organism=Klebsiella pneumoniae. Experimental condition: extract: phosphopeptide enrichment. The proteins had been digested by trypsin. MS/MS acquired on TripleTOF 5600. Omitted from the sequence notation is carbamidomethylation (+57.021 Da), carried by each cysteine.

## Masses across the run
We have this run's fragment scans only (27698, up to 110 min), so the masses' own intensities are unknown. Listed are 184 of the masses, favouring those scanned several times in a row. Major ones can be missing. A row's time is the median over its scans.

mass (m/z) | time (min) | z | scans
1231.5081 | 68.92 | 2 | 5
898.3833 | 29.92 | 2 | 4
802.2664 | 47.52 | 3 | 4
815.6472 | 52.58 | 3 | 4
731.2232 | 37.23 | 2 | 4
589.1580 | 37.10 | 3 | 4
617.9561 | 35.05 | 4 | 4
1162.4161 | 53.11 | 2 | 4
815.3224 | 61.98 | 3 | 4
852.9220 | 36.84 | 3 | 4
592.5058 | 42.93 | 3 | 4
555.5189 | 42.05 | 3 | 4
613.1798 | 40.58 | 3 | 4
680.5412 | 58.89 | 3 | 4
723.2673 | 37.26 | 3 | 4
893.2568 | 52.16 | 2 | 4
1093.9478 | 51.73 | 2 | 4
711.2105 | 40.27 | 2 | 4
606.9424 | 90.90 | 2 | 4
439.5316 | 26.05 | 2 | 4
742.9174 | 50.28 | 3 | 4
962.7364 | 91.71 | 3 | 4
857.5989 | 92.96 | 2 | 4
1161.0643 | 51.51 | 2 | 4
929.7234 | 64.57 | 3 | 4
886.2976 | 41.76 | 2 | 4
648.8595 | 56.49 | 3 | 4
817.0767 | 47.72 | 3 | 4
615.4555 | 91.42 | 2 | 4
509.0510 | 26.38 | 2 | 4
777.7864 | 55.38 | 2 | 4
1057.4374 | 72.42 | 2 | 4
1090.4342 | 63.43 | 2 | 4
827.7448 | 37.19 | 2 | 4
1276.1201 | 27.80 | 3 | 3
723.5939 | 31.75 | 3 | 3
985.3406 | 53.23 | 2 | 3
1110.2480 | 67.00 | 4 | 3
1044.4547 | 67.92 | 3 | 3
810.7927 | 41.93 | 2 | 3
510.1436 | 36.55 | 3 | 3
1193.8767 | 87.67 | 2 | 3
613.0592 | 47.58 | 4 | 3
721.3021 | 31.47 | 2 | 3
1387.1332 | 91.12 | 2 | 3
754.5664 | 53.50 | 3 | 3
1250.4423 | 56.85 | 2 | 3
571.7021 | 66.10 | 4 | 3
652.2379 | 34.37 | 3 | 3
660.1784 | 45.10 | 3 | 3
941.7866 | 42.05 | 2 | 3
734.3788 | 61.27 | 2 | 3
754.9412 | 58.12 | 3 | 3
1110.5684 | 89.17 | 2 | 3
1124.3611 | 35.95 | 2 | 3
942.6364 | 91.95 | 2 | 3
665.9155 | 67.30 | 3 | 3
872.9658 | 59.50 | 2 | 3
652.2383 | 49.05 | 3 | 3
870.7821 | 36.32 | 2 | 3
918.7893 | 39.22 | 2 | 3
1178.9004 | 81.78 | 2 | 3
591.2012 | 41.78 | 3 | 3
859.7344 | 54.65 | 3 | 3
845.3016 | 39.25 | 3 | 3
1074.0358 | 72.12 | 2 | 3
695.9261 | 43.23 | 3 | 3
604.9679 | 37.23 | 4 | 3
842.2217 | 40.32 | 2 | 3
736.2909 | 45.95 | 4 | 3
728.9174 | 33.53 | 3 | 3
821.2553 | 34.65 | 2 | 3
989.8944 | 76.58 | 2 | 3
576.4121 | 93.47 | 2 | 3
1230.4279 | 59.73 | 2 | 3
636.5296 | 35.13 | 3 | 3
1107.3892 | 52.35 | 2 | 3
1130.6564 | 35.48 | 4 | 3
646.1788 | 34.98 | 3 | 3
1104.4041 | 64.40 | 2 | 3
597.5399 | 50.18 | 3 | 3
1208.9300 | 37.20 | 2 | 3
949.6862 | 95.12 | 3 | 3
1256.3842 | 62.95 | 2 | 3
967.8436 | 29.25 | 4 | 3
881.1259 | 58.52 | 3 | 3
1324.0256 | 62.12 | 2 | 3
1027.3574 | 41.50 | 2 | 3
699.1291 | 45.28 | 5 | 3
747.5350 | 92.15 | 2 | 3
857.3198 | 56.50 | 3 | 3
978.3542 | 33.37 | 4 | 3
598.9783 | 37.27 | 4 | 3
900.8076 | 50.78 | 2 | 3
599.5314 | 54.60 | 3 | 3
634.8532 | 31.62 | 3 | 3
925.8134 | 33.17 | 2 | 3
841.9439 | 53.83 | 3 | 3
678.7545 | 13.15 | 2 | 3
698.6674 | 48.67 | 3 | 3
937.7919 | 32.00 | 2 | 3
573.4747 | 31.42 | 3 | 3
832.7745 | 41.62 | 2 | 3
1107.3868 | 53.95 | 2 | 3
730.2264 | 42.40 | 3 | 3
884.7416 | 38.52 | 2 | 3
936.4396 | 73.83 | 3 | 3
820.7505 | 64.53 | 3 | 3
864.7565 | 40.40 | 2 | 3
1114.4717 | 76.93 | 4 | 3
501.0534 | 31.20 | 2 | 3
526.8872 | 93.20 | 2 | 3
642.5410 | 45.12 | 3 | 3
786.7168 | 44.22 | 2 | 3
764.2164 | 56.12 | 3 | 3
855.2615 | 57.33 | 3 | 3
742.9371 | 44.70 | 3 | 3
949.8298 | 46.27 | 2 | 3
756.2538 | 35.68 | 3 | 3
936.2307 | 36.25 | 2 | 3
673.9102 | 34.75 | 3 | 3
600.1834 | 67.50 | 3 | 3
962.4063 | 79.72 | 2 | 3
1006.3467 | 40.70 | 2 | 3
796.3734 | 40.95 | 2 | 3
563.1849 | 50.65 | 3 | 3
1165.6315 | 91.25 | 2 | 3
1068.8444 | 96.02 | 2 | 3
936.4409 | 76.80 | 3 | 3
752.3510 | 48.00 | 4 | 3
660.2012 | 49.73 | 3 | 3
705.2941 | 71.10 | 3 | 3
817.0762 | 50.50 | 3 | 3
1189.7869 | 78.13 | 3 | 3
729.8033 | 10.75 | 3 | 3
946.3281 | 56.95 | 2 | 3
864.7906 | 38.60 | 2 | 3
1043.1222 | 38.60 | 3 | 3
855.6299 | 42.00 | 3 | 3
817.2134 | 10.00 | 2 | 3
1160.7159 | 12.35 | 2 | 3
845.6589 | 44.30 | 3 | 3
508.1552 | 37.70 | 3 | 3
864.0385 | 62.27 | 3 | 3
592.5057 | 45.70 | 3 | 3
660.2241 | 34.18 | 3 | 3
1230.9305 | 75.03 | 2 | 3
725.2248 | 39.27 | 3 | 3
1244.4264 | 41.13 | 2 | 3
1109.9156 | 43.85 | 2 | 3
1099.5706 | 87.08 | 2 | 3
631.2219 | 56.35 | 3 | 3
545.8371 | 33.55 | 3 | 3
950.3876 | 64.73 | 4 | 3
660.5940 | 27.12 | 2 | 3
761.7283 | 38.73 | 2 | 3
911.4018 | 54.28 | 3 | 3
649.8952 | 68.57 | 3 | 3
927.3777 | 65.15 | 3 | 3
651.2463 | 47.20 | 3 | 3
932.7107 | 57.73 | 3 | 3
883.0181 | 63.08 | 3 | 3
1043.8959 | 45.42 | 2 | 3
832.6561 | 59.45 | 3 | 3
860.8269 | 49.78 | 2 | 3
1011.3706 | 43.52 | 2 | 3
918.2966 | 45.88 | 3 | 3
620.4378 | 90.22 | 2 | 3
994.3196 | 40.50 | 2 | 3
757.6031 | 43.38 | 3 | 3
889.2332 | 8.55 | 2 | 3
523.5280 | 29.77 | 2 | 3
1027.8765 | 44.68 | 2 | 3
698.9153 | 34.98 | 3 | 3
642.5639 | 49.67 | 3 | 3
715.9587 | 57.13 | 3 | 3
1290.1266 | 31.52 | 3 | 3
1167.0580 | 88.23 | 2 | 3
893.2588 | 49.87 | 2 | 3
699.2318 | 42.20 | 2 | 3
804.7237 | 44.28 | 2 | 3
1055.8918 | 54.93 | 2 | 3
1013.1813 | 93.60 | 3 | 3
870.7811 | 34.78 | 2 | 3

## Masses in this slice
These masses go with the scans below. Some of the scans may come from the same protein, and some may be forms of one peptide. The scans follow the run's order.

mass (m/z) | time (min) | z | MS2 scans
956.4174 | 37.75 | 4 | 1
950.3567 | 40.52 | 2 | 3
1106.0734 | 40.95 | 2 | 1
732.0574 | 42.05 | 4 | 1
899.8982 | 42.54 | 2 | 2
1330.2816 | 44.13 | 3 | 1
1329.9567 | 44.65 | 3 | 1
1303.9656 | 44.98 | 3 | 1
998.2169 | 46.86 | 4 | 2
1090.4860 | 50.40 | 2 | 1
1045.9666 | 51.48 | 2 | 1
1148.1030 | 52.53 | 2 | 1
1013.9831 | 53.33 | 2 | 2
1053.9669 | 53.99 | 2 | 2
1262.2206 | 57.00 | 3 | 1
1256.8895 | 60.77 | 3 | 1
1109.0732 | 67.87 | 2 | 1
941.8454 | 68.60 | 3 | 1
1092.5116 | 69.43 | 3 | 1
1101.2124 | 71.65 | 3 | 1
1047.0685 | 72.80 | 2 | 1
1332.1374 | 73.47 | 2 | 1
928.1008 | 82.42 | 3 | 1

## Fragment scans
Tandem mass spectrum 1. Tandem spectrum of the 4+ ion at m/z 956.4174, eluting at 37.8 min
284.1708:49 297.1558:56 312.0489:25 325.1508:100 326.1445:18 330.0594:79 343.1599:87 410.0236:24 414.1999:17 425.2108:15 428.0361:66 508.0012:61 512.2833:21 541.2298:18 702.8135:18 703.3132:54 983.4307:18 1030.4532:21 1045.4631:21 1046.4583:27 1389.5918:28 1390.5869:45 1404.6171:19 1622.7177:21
Proposed peptide: ENVAPNNVDNSQINSGSGGTTGSTMTQDNMSSDEVHK
Certainty: 60%
Annotation:
m/z 325.1508: b3-H2O
m/z 343.1599: b3
m/z 284.1708: y2
m/z 1390.5869: y12
m/z 1046.4583: y9
m/z 512.2833: y4
m/z 326.1445: internal PNN
m/z 414.1999: b4
m/z 425.2108: internal PNNV

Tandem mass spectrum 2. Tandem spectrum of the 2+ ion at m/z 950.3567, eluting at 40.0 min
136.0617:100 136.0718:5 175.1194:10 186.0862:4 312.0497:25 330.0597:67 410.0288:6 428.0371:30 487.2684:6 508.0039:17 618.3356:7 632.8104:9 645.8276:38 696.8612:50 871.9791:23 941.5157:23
Proposed peptide: unidentified

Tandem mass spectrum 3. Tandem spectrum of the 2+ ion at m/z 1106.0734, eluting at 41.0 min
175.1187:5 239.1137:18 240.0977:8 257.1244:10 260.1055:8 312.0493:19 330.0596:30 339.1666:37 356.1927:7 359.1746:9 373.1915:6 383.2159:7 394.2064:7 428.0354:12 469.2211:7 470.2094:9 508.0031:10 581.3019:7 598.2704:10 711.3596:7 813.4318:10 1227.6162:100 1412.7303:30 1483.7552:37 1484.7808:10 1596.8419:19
Proposed peptide: QQVMQIAGKPSTEVTMVHAR
Certainty: 90%
Annotation:
m/z 1227.6162: y11
m/z 339.1666: b3-NH3
m/z 1483.7552: y14
m/z 1412.7303: y13
m/z 1596.8419: y15
m/z 239.1137: b2-H2O
m/z 598.2704: b5-NH3
m/z 257.1244: b2
m/z 813.4318: y7
m/z 470.2094: b4-NH3
m/z 359.1746: internal QVM
m/z 240.0977: b2-NH3
m/z 260.1055: internal MQ
m/z 469.2211: b4-H2O
m/z 383.2159: y3
m/z 356.1927: b3
m/z 373.1915: internal MQI
m/z 175.1187: y1

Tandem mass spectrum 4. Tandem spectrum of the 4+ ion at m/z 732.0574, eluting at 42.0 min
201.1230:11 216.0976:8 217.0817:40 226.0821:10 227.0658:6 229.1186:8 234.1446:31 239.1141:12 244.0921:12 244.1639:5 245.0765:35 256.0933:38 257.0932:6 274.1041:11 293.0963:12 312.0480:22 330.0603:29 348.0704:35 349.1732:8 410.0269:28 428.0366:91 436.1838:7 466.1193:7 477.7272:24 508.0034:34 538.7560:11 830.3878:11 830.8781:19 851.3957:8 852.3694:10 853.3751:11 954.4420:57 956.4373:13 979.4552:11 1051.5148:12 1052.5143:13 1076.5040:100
Proposed peptide: not identified

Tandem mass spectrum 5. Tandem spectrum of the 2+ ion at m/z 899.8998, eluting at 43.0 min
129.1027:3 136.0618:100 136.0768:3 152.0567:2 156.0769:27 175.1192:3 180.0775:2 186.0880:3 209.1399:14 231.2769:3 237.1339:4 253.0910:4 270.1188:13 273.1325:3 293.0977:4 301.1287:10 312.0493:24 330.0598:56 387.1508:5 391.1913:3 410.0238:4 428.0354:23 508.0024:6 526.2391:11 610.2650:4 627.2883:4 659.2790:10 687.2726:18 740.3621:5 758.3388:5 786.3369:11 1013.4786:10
Proposed peptide: DGVDYHVSADLTGQANH
Certainty: 99%
Annotation:
m/z 156.0769: y1
m/z 687.2726: b6
m/z 270.1188: y2
m/z 786.3369: b7
m/z 526.2391: y5
m/z 659.2790: a6
m/z 1013.4786: y10
m/z 387.1508: b4
m/z 740.3621: y7
m/z 627.2883: y6
m/z 253.0910: y2-NH3
m/z 610.2650: y6-NH3
m/z 136.0768: imm Y

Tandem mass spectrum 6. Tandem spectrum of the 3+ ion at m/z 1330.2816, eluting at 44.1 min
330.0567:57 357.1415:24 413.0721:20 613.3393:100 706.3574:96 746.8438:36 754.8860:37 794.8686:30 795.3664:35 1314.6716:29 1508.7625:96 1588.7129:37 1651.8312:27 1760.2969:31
Proposed peptide: GSDPIPGAEQY[Phospho]GRPQASAQ[Deamidated]PQYTPPPQQNYAPQAAAR
Certainty: 10%
Lower-ranked matches: GSDPIPGAEQY[Phospho]GRPQASAQPQ[Deamidated]YTPPPQQNYAPQAAAR, 10%; GSDPIPGAEQY[Phospho]GRPQ[Deamidated]ASAQPQYTPPPQQNYAPQAAAR, 10%; GSDPIPGAEQYGRPQAS[Phospho]AQPQYTPPPQQNYAPQAAAR selected as M+1, 10%
Annotation under the best match:
m/z 613.3393: y6
m/z 1508.7625: y14
m/z 706.3574: y13++
m/z 754.8860: y14++
m/z 1760.2969: y32++
m/z 357.1415: b4

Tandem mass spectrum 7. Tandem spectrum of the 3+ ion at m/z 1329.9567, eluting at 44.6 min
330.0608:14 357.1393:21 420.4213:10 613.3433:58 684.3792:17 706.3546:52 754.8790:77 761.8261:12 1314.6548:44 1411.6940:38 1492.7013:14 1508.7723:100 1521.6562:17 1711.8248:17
Proposed peptide: GSDPIPGAEQYGRPQASAQPQYT[Phospho]PPPQQNYAPQAAAR
Certainty: 25%
Lower-ranked matches: GSDPIPGAEQYGRPQAS[Phospho]AQPQYTPPPQQNYAPQAAAR, 25%
The fragments leave the site open.
Annotation under the best match:
m/z 1508.7723: y14
m/z 754.8790: y14++
m/z 613.3433: y6
m/z 706.3546: y13++
m/z 1314.6548: y12
m/z 1411.6940: y13
m/z 357.1393: b4
m/z 1711.8248: b17
m/z 684.3792: y7

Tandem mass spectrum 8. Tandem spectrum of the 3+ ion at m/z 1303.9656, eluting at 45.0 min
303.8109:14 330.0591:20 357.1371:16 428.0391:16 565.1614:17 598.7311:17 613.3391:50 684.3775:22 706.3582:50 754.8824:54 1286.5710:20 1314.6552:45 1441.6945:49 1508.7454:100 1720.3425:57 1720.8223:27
Proposed peptide: GSDPIPGAEQYGRPQASAQPQYTPPPQQNYAPQAAAR selected as M+2
Certainty: 25%
Lower-ranked matches: GSDPIPGAEQYGRPQASAQPQ[Deamidated]YTPPPQQNYAPQAAAR selected as M+1, 10%; GSDPIPGAEQYGRPQ[Deamidated]ASAQPQYTPPPQQNYAPQAAAR selected as M+1, 10%; GSDPIPGAEQ[Deamidated]YGRPQASAQPQYTPPPQQNYAPQAAAR selected as M+1, 10%
A deamidated peptide is hard to tell from a heavier isotope of the unmodified one.
Annotation under the best match:
m/z 1508.7454: y14
m/z 754.8824: y14++
m/z 613.3391: y6
m/z 706.3582: y13++
m/z 1314.6552: y12
m/z 684.3775: y7
m/z 357.1371: b4

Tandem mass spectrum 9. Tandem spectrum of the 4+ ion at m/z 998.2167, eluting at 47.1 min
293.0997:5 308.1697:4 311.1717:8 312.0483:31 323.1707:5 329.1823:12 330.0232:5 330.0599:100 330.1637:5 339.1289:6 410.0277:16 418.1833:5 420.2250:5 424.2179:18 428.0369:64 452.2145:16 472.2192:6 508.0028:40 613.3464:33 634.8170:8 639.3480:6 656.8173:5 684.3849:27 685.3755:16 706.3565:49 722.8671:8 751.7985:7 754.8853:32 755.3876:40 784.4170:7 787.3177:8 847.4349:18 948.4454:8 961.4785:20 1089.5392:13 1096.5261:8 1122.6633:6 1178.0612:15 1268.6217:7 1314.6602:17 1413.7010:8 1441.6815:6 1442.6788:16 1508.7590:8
Proposed peptide: GS[Phospho]DPIPGAEQYGRPQASAQPQYTPPPQQNYAPQAAAR selected as M+2
Certainty: 50%
Lower-ranked matches: GSDPIPGAEQYGRPQAS[Phospho]AQPQYTPPPQQNYAPQAAAR selected as M+2, 10%; GSDPIPGAEQY[Phospho]GRPQASAQPQYTPPPQQNYAPQAAAR selected as M+2, 10%; GSDPIPGAEQYGRPQASAQPQYT[Phospho]PPPQQNYAPQAAAR selected as M+2, 10%
The fragments leave the site open.
Annotation under the best match:
m/z 706.3565: y13++
m/z 755.3876: y14++ 13C
m/z 613.3464: y6
m/z 754.8853: y14++
m/z 684.3849: y7
m/z 961.4785: y9
m/z 847.4349: y8
m/z 424.2179: y8++
m/z 1314.6602: y12
m/z 452.2145: b5-H3PO4
m/z 1178.0612: y22++
m/z 1089.5392: y10
m/z 1508.7590: y14
m/z 339.1289: b4-H3PO4
m/z 323.1707: internal PPQ
m/z 420.2250: internal PPPQ

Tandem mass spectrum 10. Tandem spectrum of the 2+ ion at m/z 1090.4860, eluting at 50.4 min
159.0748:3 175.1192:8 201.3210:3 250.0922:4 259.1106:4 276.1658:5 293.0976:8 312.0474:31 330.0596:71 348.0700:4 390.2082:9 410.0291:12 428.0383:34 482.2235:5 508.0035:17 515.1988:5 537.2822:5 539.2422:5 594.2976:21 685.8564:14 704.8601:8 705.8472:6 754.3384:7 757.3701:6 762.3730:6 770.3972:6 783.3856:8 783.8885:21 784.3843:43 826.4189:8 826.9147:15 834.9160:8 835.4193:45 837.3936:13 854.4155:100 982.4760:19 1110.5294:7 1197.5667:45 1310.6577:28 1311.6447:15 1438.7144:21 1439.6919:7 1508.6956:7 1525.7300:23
Proposed peptide: GTVS[Phospho]TESGALSQQPYGFNTR
Certainty: 60%
Lower-ranked matches: GTVST[Phospho]ESGALSQQPYGFNTR, 25%; GT[Phospho]VSTESGALSQQPYGFNTR, 15%
The fragments leave the site open.
Annotation under the best match:
m/z 854.4155: y7
m/z 1197.5667: y10
m/z 1310.6577: y11
m/z 1525.7300: y14
m/z 1438.7144: y13
m/z 594.2976: y5
m/z 982.4760: y8
m/z 837.3936: y7-NH3
m/z 390.2082: y3
m/z 175.1192: y1
m/z 1508.6956: y14-NH3
m/z 1110.5294: y9
m/z 757.3701: y6
m/z 276.1658: y2
m/z 537.2822: y4
m/z 159.0748: b2

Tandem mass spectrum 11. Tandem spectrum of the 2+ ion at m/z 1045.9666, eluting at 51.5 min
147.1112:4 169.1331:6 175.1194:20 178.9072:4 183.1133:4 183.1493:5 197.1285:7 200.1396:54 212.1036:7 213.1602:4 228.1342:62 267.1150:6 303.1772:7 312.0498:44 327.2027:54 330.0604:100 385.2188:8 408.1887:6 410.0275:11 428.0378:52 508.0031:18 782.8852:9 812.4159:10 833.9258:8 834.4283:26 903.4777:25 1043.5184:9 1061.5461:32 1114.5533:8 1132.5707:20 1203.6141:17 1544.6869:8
Proposed peptide: NIVLCCAAGMSTS[Phospho]MLVQR
Certainty: 50%
Lower-ranked matches: NIVLCCAAGMS[Phospho]TSMLVQR, 20%; NIVLCCAAGMST[Phospho]SMLVQR, 20%
The fragments leave the site open.
Annotation under the best match:
m/z 228.1342: b2
m/z 327.2027: b3
m/z 200.1396: a2
m/z 903.4777: y8-H3PO4
m/z 175.1194: y1
m/z 385.2188: y3-NH3
m/z 303.1772: y2

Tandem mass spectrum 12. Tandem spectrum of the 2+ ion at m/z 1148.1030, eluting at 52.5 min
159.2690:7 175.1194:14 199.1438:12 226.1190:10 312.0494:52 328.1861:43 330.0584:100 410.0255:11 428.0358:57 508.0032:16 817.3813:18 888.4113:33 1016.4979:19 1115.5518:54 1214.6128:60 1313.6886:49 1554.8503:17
Proposed peptide: VVEVQGEQLVVVQAAQEQGER
Certainty: 90%
Annotation:
m/z 1214.6128: y11
m/z 1115.5518: y10
m/z 1313.6886: y12
m/z 328.1861: b3
m/z 888.4113: y8
m/z 817.3813: y7
m/z 1554.8503: y14
m/z 175.1194: y1
m/z 199.1438: b2

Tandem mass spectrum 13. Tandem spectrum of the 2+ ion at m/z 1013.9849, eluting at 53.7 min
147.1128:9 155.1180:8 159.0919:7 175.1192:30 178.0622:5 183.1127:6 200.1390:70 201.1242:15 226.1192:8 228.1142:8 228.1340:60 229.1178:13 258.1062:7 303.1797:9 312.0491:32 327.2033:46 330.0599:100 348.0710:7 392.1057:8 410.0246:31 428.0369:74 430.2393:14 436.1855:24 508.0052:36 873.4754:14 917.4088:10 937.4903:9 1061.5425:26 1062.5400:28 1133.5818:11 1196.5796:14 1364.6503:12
Proposed peptide: NIVLCCAAGMSTSM[Oxidation]LVQR
Certainty: 70%
Lower-ranked matches: NIVLCCAAGM[Oxidation]STSMLVQR, 20%
The fragments leave the site open.
Annotation under the best match:
m/z 200.1390: a2
m/z 228.1340: b2
m/z 327.2033: b3
m/z 175.1192: y1
m/z 1062.5400: y10-CH4SO 13C
m/z 1061.5425: y10-CH4SO
m/z 1196.5796: y11
m/z 873.4754: y8-CH4SO
m/z 937.4903: y8
m/z 303.1797: y2
m/z 392.1057: internal CCA

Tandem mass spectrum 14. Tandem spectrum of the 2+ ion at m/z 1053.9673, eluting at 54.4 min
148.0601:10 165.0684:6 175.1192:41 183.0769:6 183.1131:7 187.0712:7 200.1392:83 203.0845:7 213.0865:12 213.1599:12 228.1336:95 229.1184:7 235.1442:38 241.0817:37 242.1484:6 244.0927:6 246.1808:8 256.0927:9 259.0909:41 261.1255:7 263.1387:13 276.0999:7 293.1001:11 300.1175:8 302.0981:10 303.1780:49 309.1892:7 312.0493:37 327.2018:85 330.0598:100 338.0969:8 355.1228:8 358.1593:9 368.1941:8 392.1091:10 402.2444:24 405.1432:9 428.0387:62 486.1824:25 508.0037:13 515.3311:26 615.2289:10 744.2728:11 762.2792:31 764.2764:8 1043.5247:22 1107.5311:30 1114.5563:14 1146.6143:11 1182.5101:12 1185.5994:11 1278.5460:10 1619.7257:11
Proposed peptide: NIVLCCAAGM[Oxidation]STS[Phospho]MLVQR
Certainty: 45%
Lower-ranked matches: NIVLCCAAGMS[Phospho]TSM[Oxidation]LVQR, 20%; NIVLCCAAGMSTS[Phospho]M[Oxidation]LVQR, 15%; NIVLCCAAGMST[Phospho]SM[Oxidation]LVQR, 10%
The fragments leave the site open.
Annotation under the best match:
m/z 228.1336: b2
m/z 327.2018: b3
m/z 200.1392: a2
m/z 303.1780: y2
m/z 175.1192: y1
m/z 1107.5311: y10-H3PO4
m/z 515.3311: y4
m/z 402.2444: y3
m/z 276.0999: internal AGM[Oxidation]
m/z 309.1892: b3-H2O

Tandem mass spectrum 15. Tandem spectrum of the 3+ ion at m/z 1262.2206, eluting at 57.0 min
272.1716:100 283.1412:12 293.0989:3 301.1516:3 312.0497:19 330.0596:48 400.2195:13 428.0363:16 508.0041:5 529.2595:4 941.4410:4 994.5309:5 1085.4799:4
Proposed peptide: DGKVETYFVALDETGHVM[Oxidation]NSGYQTCAEYDTDPR
Certainty: 60%
Annotation:
m/z 272.1716: y2
m/z 400.2195: b4
m/z 283.1412: b3-H2O
m/z 529.2595: b5
m/z 301.1516: b3

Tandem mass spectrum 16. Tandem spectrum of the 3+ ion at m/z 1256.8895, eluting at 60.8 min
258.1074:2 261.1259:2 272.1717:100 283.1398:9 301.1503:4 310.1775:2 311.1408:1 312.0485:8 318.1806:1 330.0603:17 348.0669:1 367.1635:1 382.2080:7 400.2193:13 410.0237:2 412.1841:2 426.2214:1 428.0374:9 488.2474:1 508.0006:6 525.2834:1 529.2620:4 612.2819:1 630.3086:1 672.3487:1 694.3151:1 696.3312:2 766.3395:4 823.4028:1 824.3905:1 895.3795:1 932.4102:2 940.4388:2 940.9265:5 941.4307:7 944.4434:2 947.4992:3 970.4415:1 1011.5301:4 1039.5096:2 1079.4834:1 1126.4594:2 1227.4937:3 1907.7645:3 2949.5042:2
Proposed peptide: DGKVETYFVALDETGHVMNSGYQTCAEYDTDPR
Certainty: 90%
Annotation:
m/z 272.1717: y2
m/z 400.2193: b4
m/z 283.1398: b3-H2O
m/z 382.2080: b4-H2O
m/z 529.2620: b5
m/z 301.1503: b3
m/z 766.3395: y6
m/z 1907.7645: y16
m/z 1227.4937: y10
m/z 412.1841: internal TYF
m/z 940.4388: b8
m/z 1039.5096: b9
m/z 895.3795: y7
m/z 488.2474: y4
m/z 311.1408: internal YF
m/z 630.3086: b6
m/z 318.1806: internal FVA

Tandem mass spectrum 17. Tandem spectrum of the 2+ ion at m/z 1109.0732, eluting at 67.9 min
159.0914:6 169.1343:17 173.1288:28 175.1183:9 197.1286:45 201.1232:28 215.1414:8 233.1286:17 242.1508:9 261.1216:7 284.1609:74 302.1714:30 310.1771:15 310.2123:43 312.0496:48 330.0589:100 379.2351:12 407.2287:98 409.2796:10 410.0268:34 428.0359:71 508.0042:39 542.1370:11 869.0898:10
Proposed peptide: SITLPVLVMQGDDDQVVPYK
Certainty: 60%
Annotation:
m/z 407.2287: y3
m/z 284.1609: b3-H2O
m/z 310.2123: internal LPV
m/z 302.1714: b3
m/z 201.1232: b2
m/z 173.1288: a2
m/z 310.1771: y2
m/z 409.2796: internal PVLV

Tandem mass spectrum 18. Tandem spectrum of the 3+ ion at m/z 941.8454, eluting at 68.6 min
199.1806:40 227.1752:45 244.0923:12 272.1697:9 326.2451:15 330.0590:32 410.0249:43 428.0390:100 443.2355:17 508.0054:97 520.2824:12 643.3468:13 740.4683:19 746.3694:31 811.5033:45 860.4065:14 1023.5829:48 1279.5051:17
Proposed peptide: IIVIDVSENREEQLVLINPEMLEK
Certainty: 90%
Annotation:
m/z 227.1752: b2
m/z 199.1806: a2
m/z 746.3694: y6
m/z 740.4683: b7
m/z 326.2451: b3
m/z 860.4065: y7
m/z 520.2824: y4

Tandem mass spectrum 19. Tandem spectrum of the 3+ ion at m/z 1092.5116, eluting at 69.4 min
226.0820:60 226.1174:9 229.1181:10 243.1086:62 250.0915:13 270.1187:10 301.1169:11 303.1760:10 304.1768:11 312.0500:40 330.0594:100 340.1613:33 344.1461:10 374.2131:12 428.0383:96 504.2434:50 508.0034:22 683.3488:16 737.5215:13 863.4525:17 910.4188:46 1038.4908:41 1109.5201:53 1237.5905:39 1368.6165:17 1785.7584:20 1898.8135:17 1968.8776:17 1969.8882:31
Proposed peptide: NQPVGFDIDLAHALCQQMQAQCQFTAQR
Certainty: 90%
Annotation:
m/z 243.1086: b2
m/z 226.0820: b2-NH3
m/z 1109.5201: y9
m/z 910.4188: y7
m/z 1038.4908: y8
m/z 1237.5905: y10
m/z 340.1613: b3
m/z 1969.8882: y16 13C
m/z 1968.8776: y16
m/z 1368.6165: y11
m/z 374.2131: y3
m/z 344.1461: internal DID
m/z 303.1760: y2
m/z 229.1181: internal DI
m/z 226.1174: internal QP

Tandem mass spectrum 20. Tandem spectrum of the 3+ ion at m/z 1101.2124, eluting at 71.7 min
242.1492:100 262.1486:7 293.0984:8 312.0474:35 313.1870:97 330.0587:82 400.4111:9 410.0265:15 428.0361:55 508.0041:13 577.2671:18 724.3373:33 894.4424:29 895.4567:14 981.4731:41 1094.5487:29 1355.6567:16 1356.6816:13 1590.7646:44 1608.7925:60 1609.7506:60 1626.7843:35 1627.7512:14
Proposed peptide: IQALESQVS[Phospho]QLQAAKPSSGGFLSGLFGGGGSSR
Certainty: 35%
Lower-ranked matches: IQALES[Phospho]QVSQLQAAKPSSGGFLSGLFGGGGSSR, 30%; IQALESQVSQLQAAKPSS[Phospho]GGFLSGLFGGGGSSR, 15%; IQALESQVSQLQAAKPS[Phospho]SGGFLSGLFGGGGSSR, 10%
The fragments leave the site open.
Annotation under the best match:
m/z 242.1492: b2
m/z 313.1870: b3
m/z 1608.7925: y18-H2O
m/z 1609.7506: y18-NH3
m/z 981.4731: y11
m/z 1626.7843: y18
m/z 724.3373: y8
m/z 894.4424: y10
m/z 1094.5487: y12
m/z 577.2671: y7
m/z 1355.6567: y15
m/z 262.1486: y2

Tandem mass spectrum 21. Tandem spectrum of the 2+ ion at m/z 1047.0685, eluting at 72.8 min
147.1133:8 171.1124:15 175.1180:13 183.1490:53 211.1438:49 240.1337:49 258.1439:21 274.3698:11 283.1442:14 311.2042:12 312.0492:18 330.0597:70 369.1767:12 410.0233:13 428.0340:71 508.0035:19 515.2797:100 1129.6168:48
Proposed peptide: LGSVPIFYSPYLQLPVGDK
Certainty: 90%
Annotation:
m/z 515.2797: y5
m/z 183.1490: internal PI-CO
m/z 240.1337: b3-H2O
m/z 211.1438: internal PI
m/z 1129.6168: y10
m/z 258.1439: b3
m/z 171.1124: b2
m/z 369.1767: internal PVGD
m/z 147.1133: y1

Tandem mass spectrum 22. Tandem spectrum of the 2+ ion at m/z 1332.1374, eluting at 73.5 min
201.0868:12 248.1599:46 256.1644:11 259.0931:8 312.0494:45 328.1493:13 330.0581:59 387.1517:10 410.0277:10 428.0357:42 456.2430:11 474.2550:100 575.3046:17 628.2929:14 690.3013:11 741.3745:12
Proposed peptide: ALAAEEGVVAMGETGLDYFYTPETK selected as M+1
Certainty: 90%
Annotation:
m/z 474.2550: y4
m/z 248.1599: y2
m/z 575.3046: y5
m/z 328.1493: internal TPE
m/z 741.3745: b8
m/z 201.0868: internal AE
m/z 456.2430: b5
m/z 256.1644: b3
m/z 387.1517: internal AEEG
m/z 259.0931: internal EE

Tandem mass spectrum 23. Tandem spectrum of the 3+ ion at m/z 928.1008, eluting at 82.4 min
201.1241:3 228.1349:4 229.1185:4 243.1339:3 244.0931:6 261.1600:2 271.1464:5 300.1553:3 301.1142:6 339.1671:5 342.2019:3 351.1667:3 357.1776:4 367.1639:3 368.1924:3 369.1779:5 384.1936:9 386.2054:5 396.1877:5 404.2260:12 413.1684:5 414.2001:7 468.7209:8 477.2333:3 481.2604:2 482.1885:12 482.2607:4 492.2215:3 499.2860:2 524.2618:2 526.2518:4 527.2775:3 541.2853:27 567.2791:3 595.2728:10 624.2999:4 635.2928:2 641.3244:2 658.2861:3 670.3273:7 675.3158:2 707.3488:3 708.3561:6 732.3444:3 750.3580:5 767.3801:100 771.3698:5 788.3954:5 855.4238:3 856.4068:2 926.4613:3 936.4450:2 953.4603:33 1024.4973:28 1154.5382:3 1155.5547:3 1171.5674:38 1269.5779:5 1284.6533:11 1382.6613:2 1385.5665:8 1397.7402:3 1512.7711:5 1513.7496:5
Proposed peptide: LGGGELNFSS[Phospho]DIDLIFAWPEHGATR
Certainty: 60%
Lower-ranked matches: LGGGELNFS[Phospho]SDIDLIFAWPEHGATR, 35%
The fragments leave the site open.
Annotation under the best match:
m/z 767.3801: y7
m/z 1171.5674: y10
m/z 953.4603: y8
m/z 1024.4973: y9
m/z 541.2853: y5
m/z 404.2260: y4
m/z 1284.6533: y11
m/z 384.1936: y7++
m/z 1385.5665: b13
m/z 468.7209: y8-NH3++
m/z 414.2001: b5
m/z 670.3273: y6
m/z 301.1142: internal GGGE
m/z 244.0931: internal GGE
m/z 750.3580: y7-NH3
m/z 788.3954: b8
m/z 1269.5779: y22-NH3++
m/z 386.2054: a5
m/z 339.1671: internal ELN-H2O
m/z 1512.7711: y13
m/z 271.1464: y5++
m/z 771.3698: b8-NH3
m/z 396.1877: b5-H2O
m/z 1513.7496: b15-H3PO4
m/z 624.2999: b7-NH3
m/z 229.1185: internal DI
m/z 228.1349: b3
m/z 357.1776: internal ELN
m/z 201.1241: internal DI-CO
m/z 300.1553: internal GEL
m/z 477.2333: y8++
m/z 1397.7402: y12
m/z 342.2019: internal IDL
m/z 492.2215: internal PEHGA
m/z 1154.5382: y10-NH3
m/z 243.1339: internal EL
m/z 261.1600: internal IF
m/z 641.3244: b7
m/z 524.2618: y5-NH3

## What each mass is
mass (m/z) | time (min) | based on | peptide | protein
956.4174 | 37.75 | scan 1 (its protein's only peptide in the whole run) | ENVAPNNVDNSQINSGSGGTTGSTMTQDNMSSDEVHK (uncertain) | Homeobox protein (A0A378AHB9), if the peptide is right (rests on one peptide)
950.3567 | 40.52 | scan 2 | unknown | -
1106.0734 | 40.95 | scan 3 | QQVMQIAGKPSTEVTMVHAR | osmE
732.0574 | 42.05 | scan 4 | unknown | -
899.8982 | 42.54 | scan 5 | DGVDYHVSADLTGQANH | fbaB
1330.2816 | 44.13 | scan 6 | GSDPIPGAEQY[Phospho]GRPQASAQ[Deamidated]PQYTPPPQQNYAPQAAAR (only a guess) | Periplasmic ligand-binding sensor protein (A0A377ZH76), if the peptide is right
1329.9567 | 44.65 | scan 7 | GSDPIPGAEQYGRPQASAQPQYT[Phospho]PPPQQNYAPQAAAR (only a guess) | Periplasmic ligand-binding sensor protein (A0A377ZH76), if the peptide is right
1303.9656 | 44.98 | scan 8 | GSDPIPGAEQYGRPQASAQPQYTPPPQQNYAPQAAAR selected as M+2 (only a guess) | Periplasmic ligand-binding sensor protein (A0A377ZH76), if the peptide is right
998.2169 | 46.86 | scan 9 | GS[Phospho]DPIPGAEQYGRPQASAQPQYTPPPQQNYAPQAAAR selected as M+2 (only a guess) | Periplasmic ligand-binding sensor protein (A0A377ZH76), if the peptide is right
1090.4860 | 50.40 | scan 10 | GTVS[Phospho]TESGALSQQPYGFNTR (site uncertain) | osmC
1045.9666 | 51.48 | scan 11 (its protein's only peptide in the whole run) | NIVLCCAAGMSTS[Phospho]MLVQR (site uncertain) | PTS system lactose/cellobiose-specific transporter subunit IIB (A0A2X3DAF4) (rests on one peptide)
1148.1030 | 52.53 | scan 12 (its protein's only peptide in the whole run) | VVEVQGEQLVVVQAAQEQGER | Uncharacterized protein (W9BD58) (rests on one peptide)
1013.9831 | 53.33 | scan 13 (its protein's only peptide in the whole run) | NIVLCCAAGMSTSM[Oxidation]LVQR (site uncertain) | PTS system lactose/cellobiose-specific transporter subunit IIB (A0A2X3DAF4) (rests on one peptide)
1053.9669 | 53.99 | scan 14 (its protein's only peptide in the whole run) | NIVLCCAAGM[Oxidation]STS[Phospho]MLVQR (site uncertain) | PTS system lactose/cellobiose-specific transporter subunit IIB (A0A2X3DAF4) (rests on one peptide)
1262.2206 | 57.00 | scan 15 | DGKVETYFVALDETGHVM[Oxidation]NSGYQTCAEYDTDPR (uncertain) | osmE, if the peptide is right
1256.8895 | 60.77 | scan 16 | DGKVETYFVALDETGHVMNSGYQTCAEYDTDPR | osmE
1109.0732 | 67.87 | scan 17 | SITLPVLVMQGDDDQVVPYK (uncertain) | cpo, if the peptide is right
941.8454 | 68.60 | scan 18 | IIVIDVSENREEQLVLINPEMLEK | def
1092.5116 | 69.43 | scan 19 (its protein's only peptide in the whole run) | NQPVGFDIDLAHALCQQMQAQCQFTAQR | ArtI (A0ABD7NUJ8) (rests on one peptide)
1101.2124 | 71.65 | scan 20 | IQALESQVS[Phospho]QLQAAKPSSGGFLSGLFGGGGSSR (site uncertain) | Periplasmic ligand-binding sensor protein (A0A377ZH76)
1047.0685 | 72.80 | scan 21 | LGSVPIFYSPYLQLPVGDK | lptD
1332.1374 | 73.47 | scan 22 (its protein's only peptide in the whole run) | ALAAEEGVVAMGETGLDYFYTPETK selected as M+1 | ycfH (rests on one peptide)
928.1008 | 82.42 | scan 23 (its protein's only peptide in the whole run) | LGGGELNFSS[Phospho]DIDLIFAWPEHGATR (site uncertain) | glnE (rests on one peptide)

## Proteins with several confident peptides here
- Scans 3 and 16: 2 peptides of Osmotically-inducible lipoprotein OsmE (osmE, A0A939SSG6). These scans cover residues 46-65 and 77-109 of its 130 residues. Scan 15 may belong here too.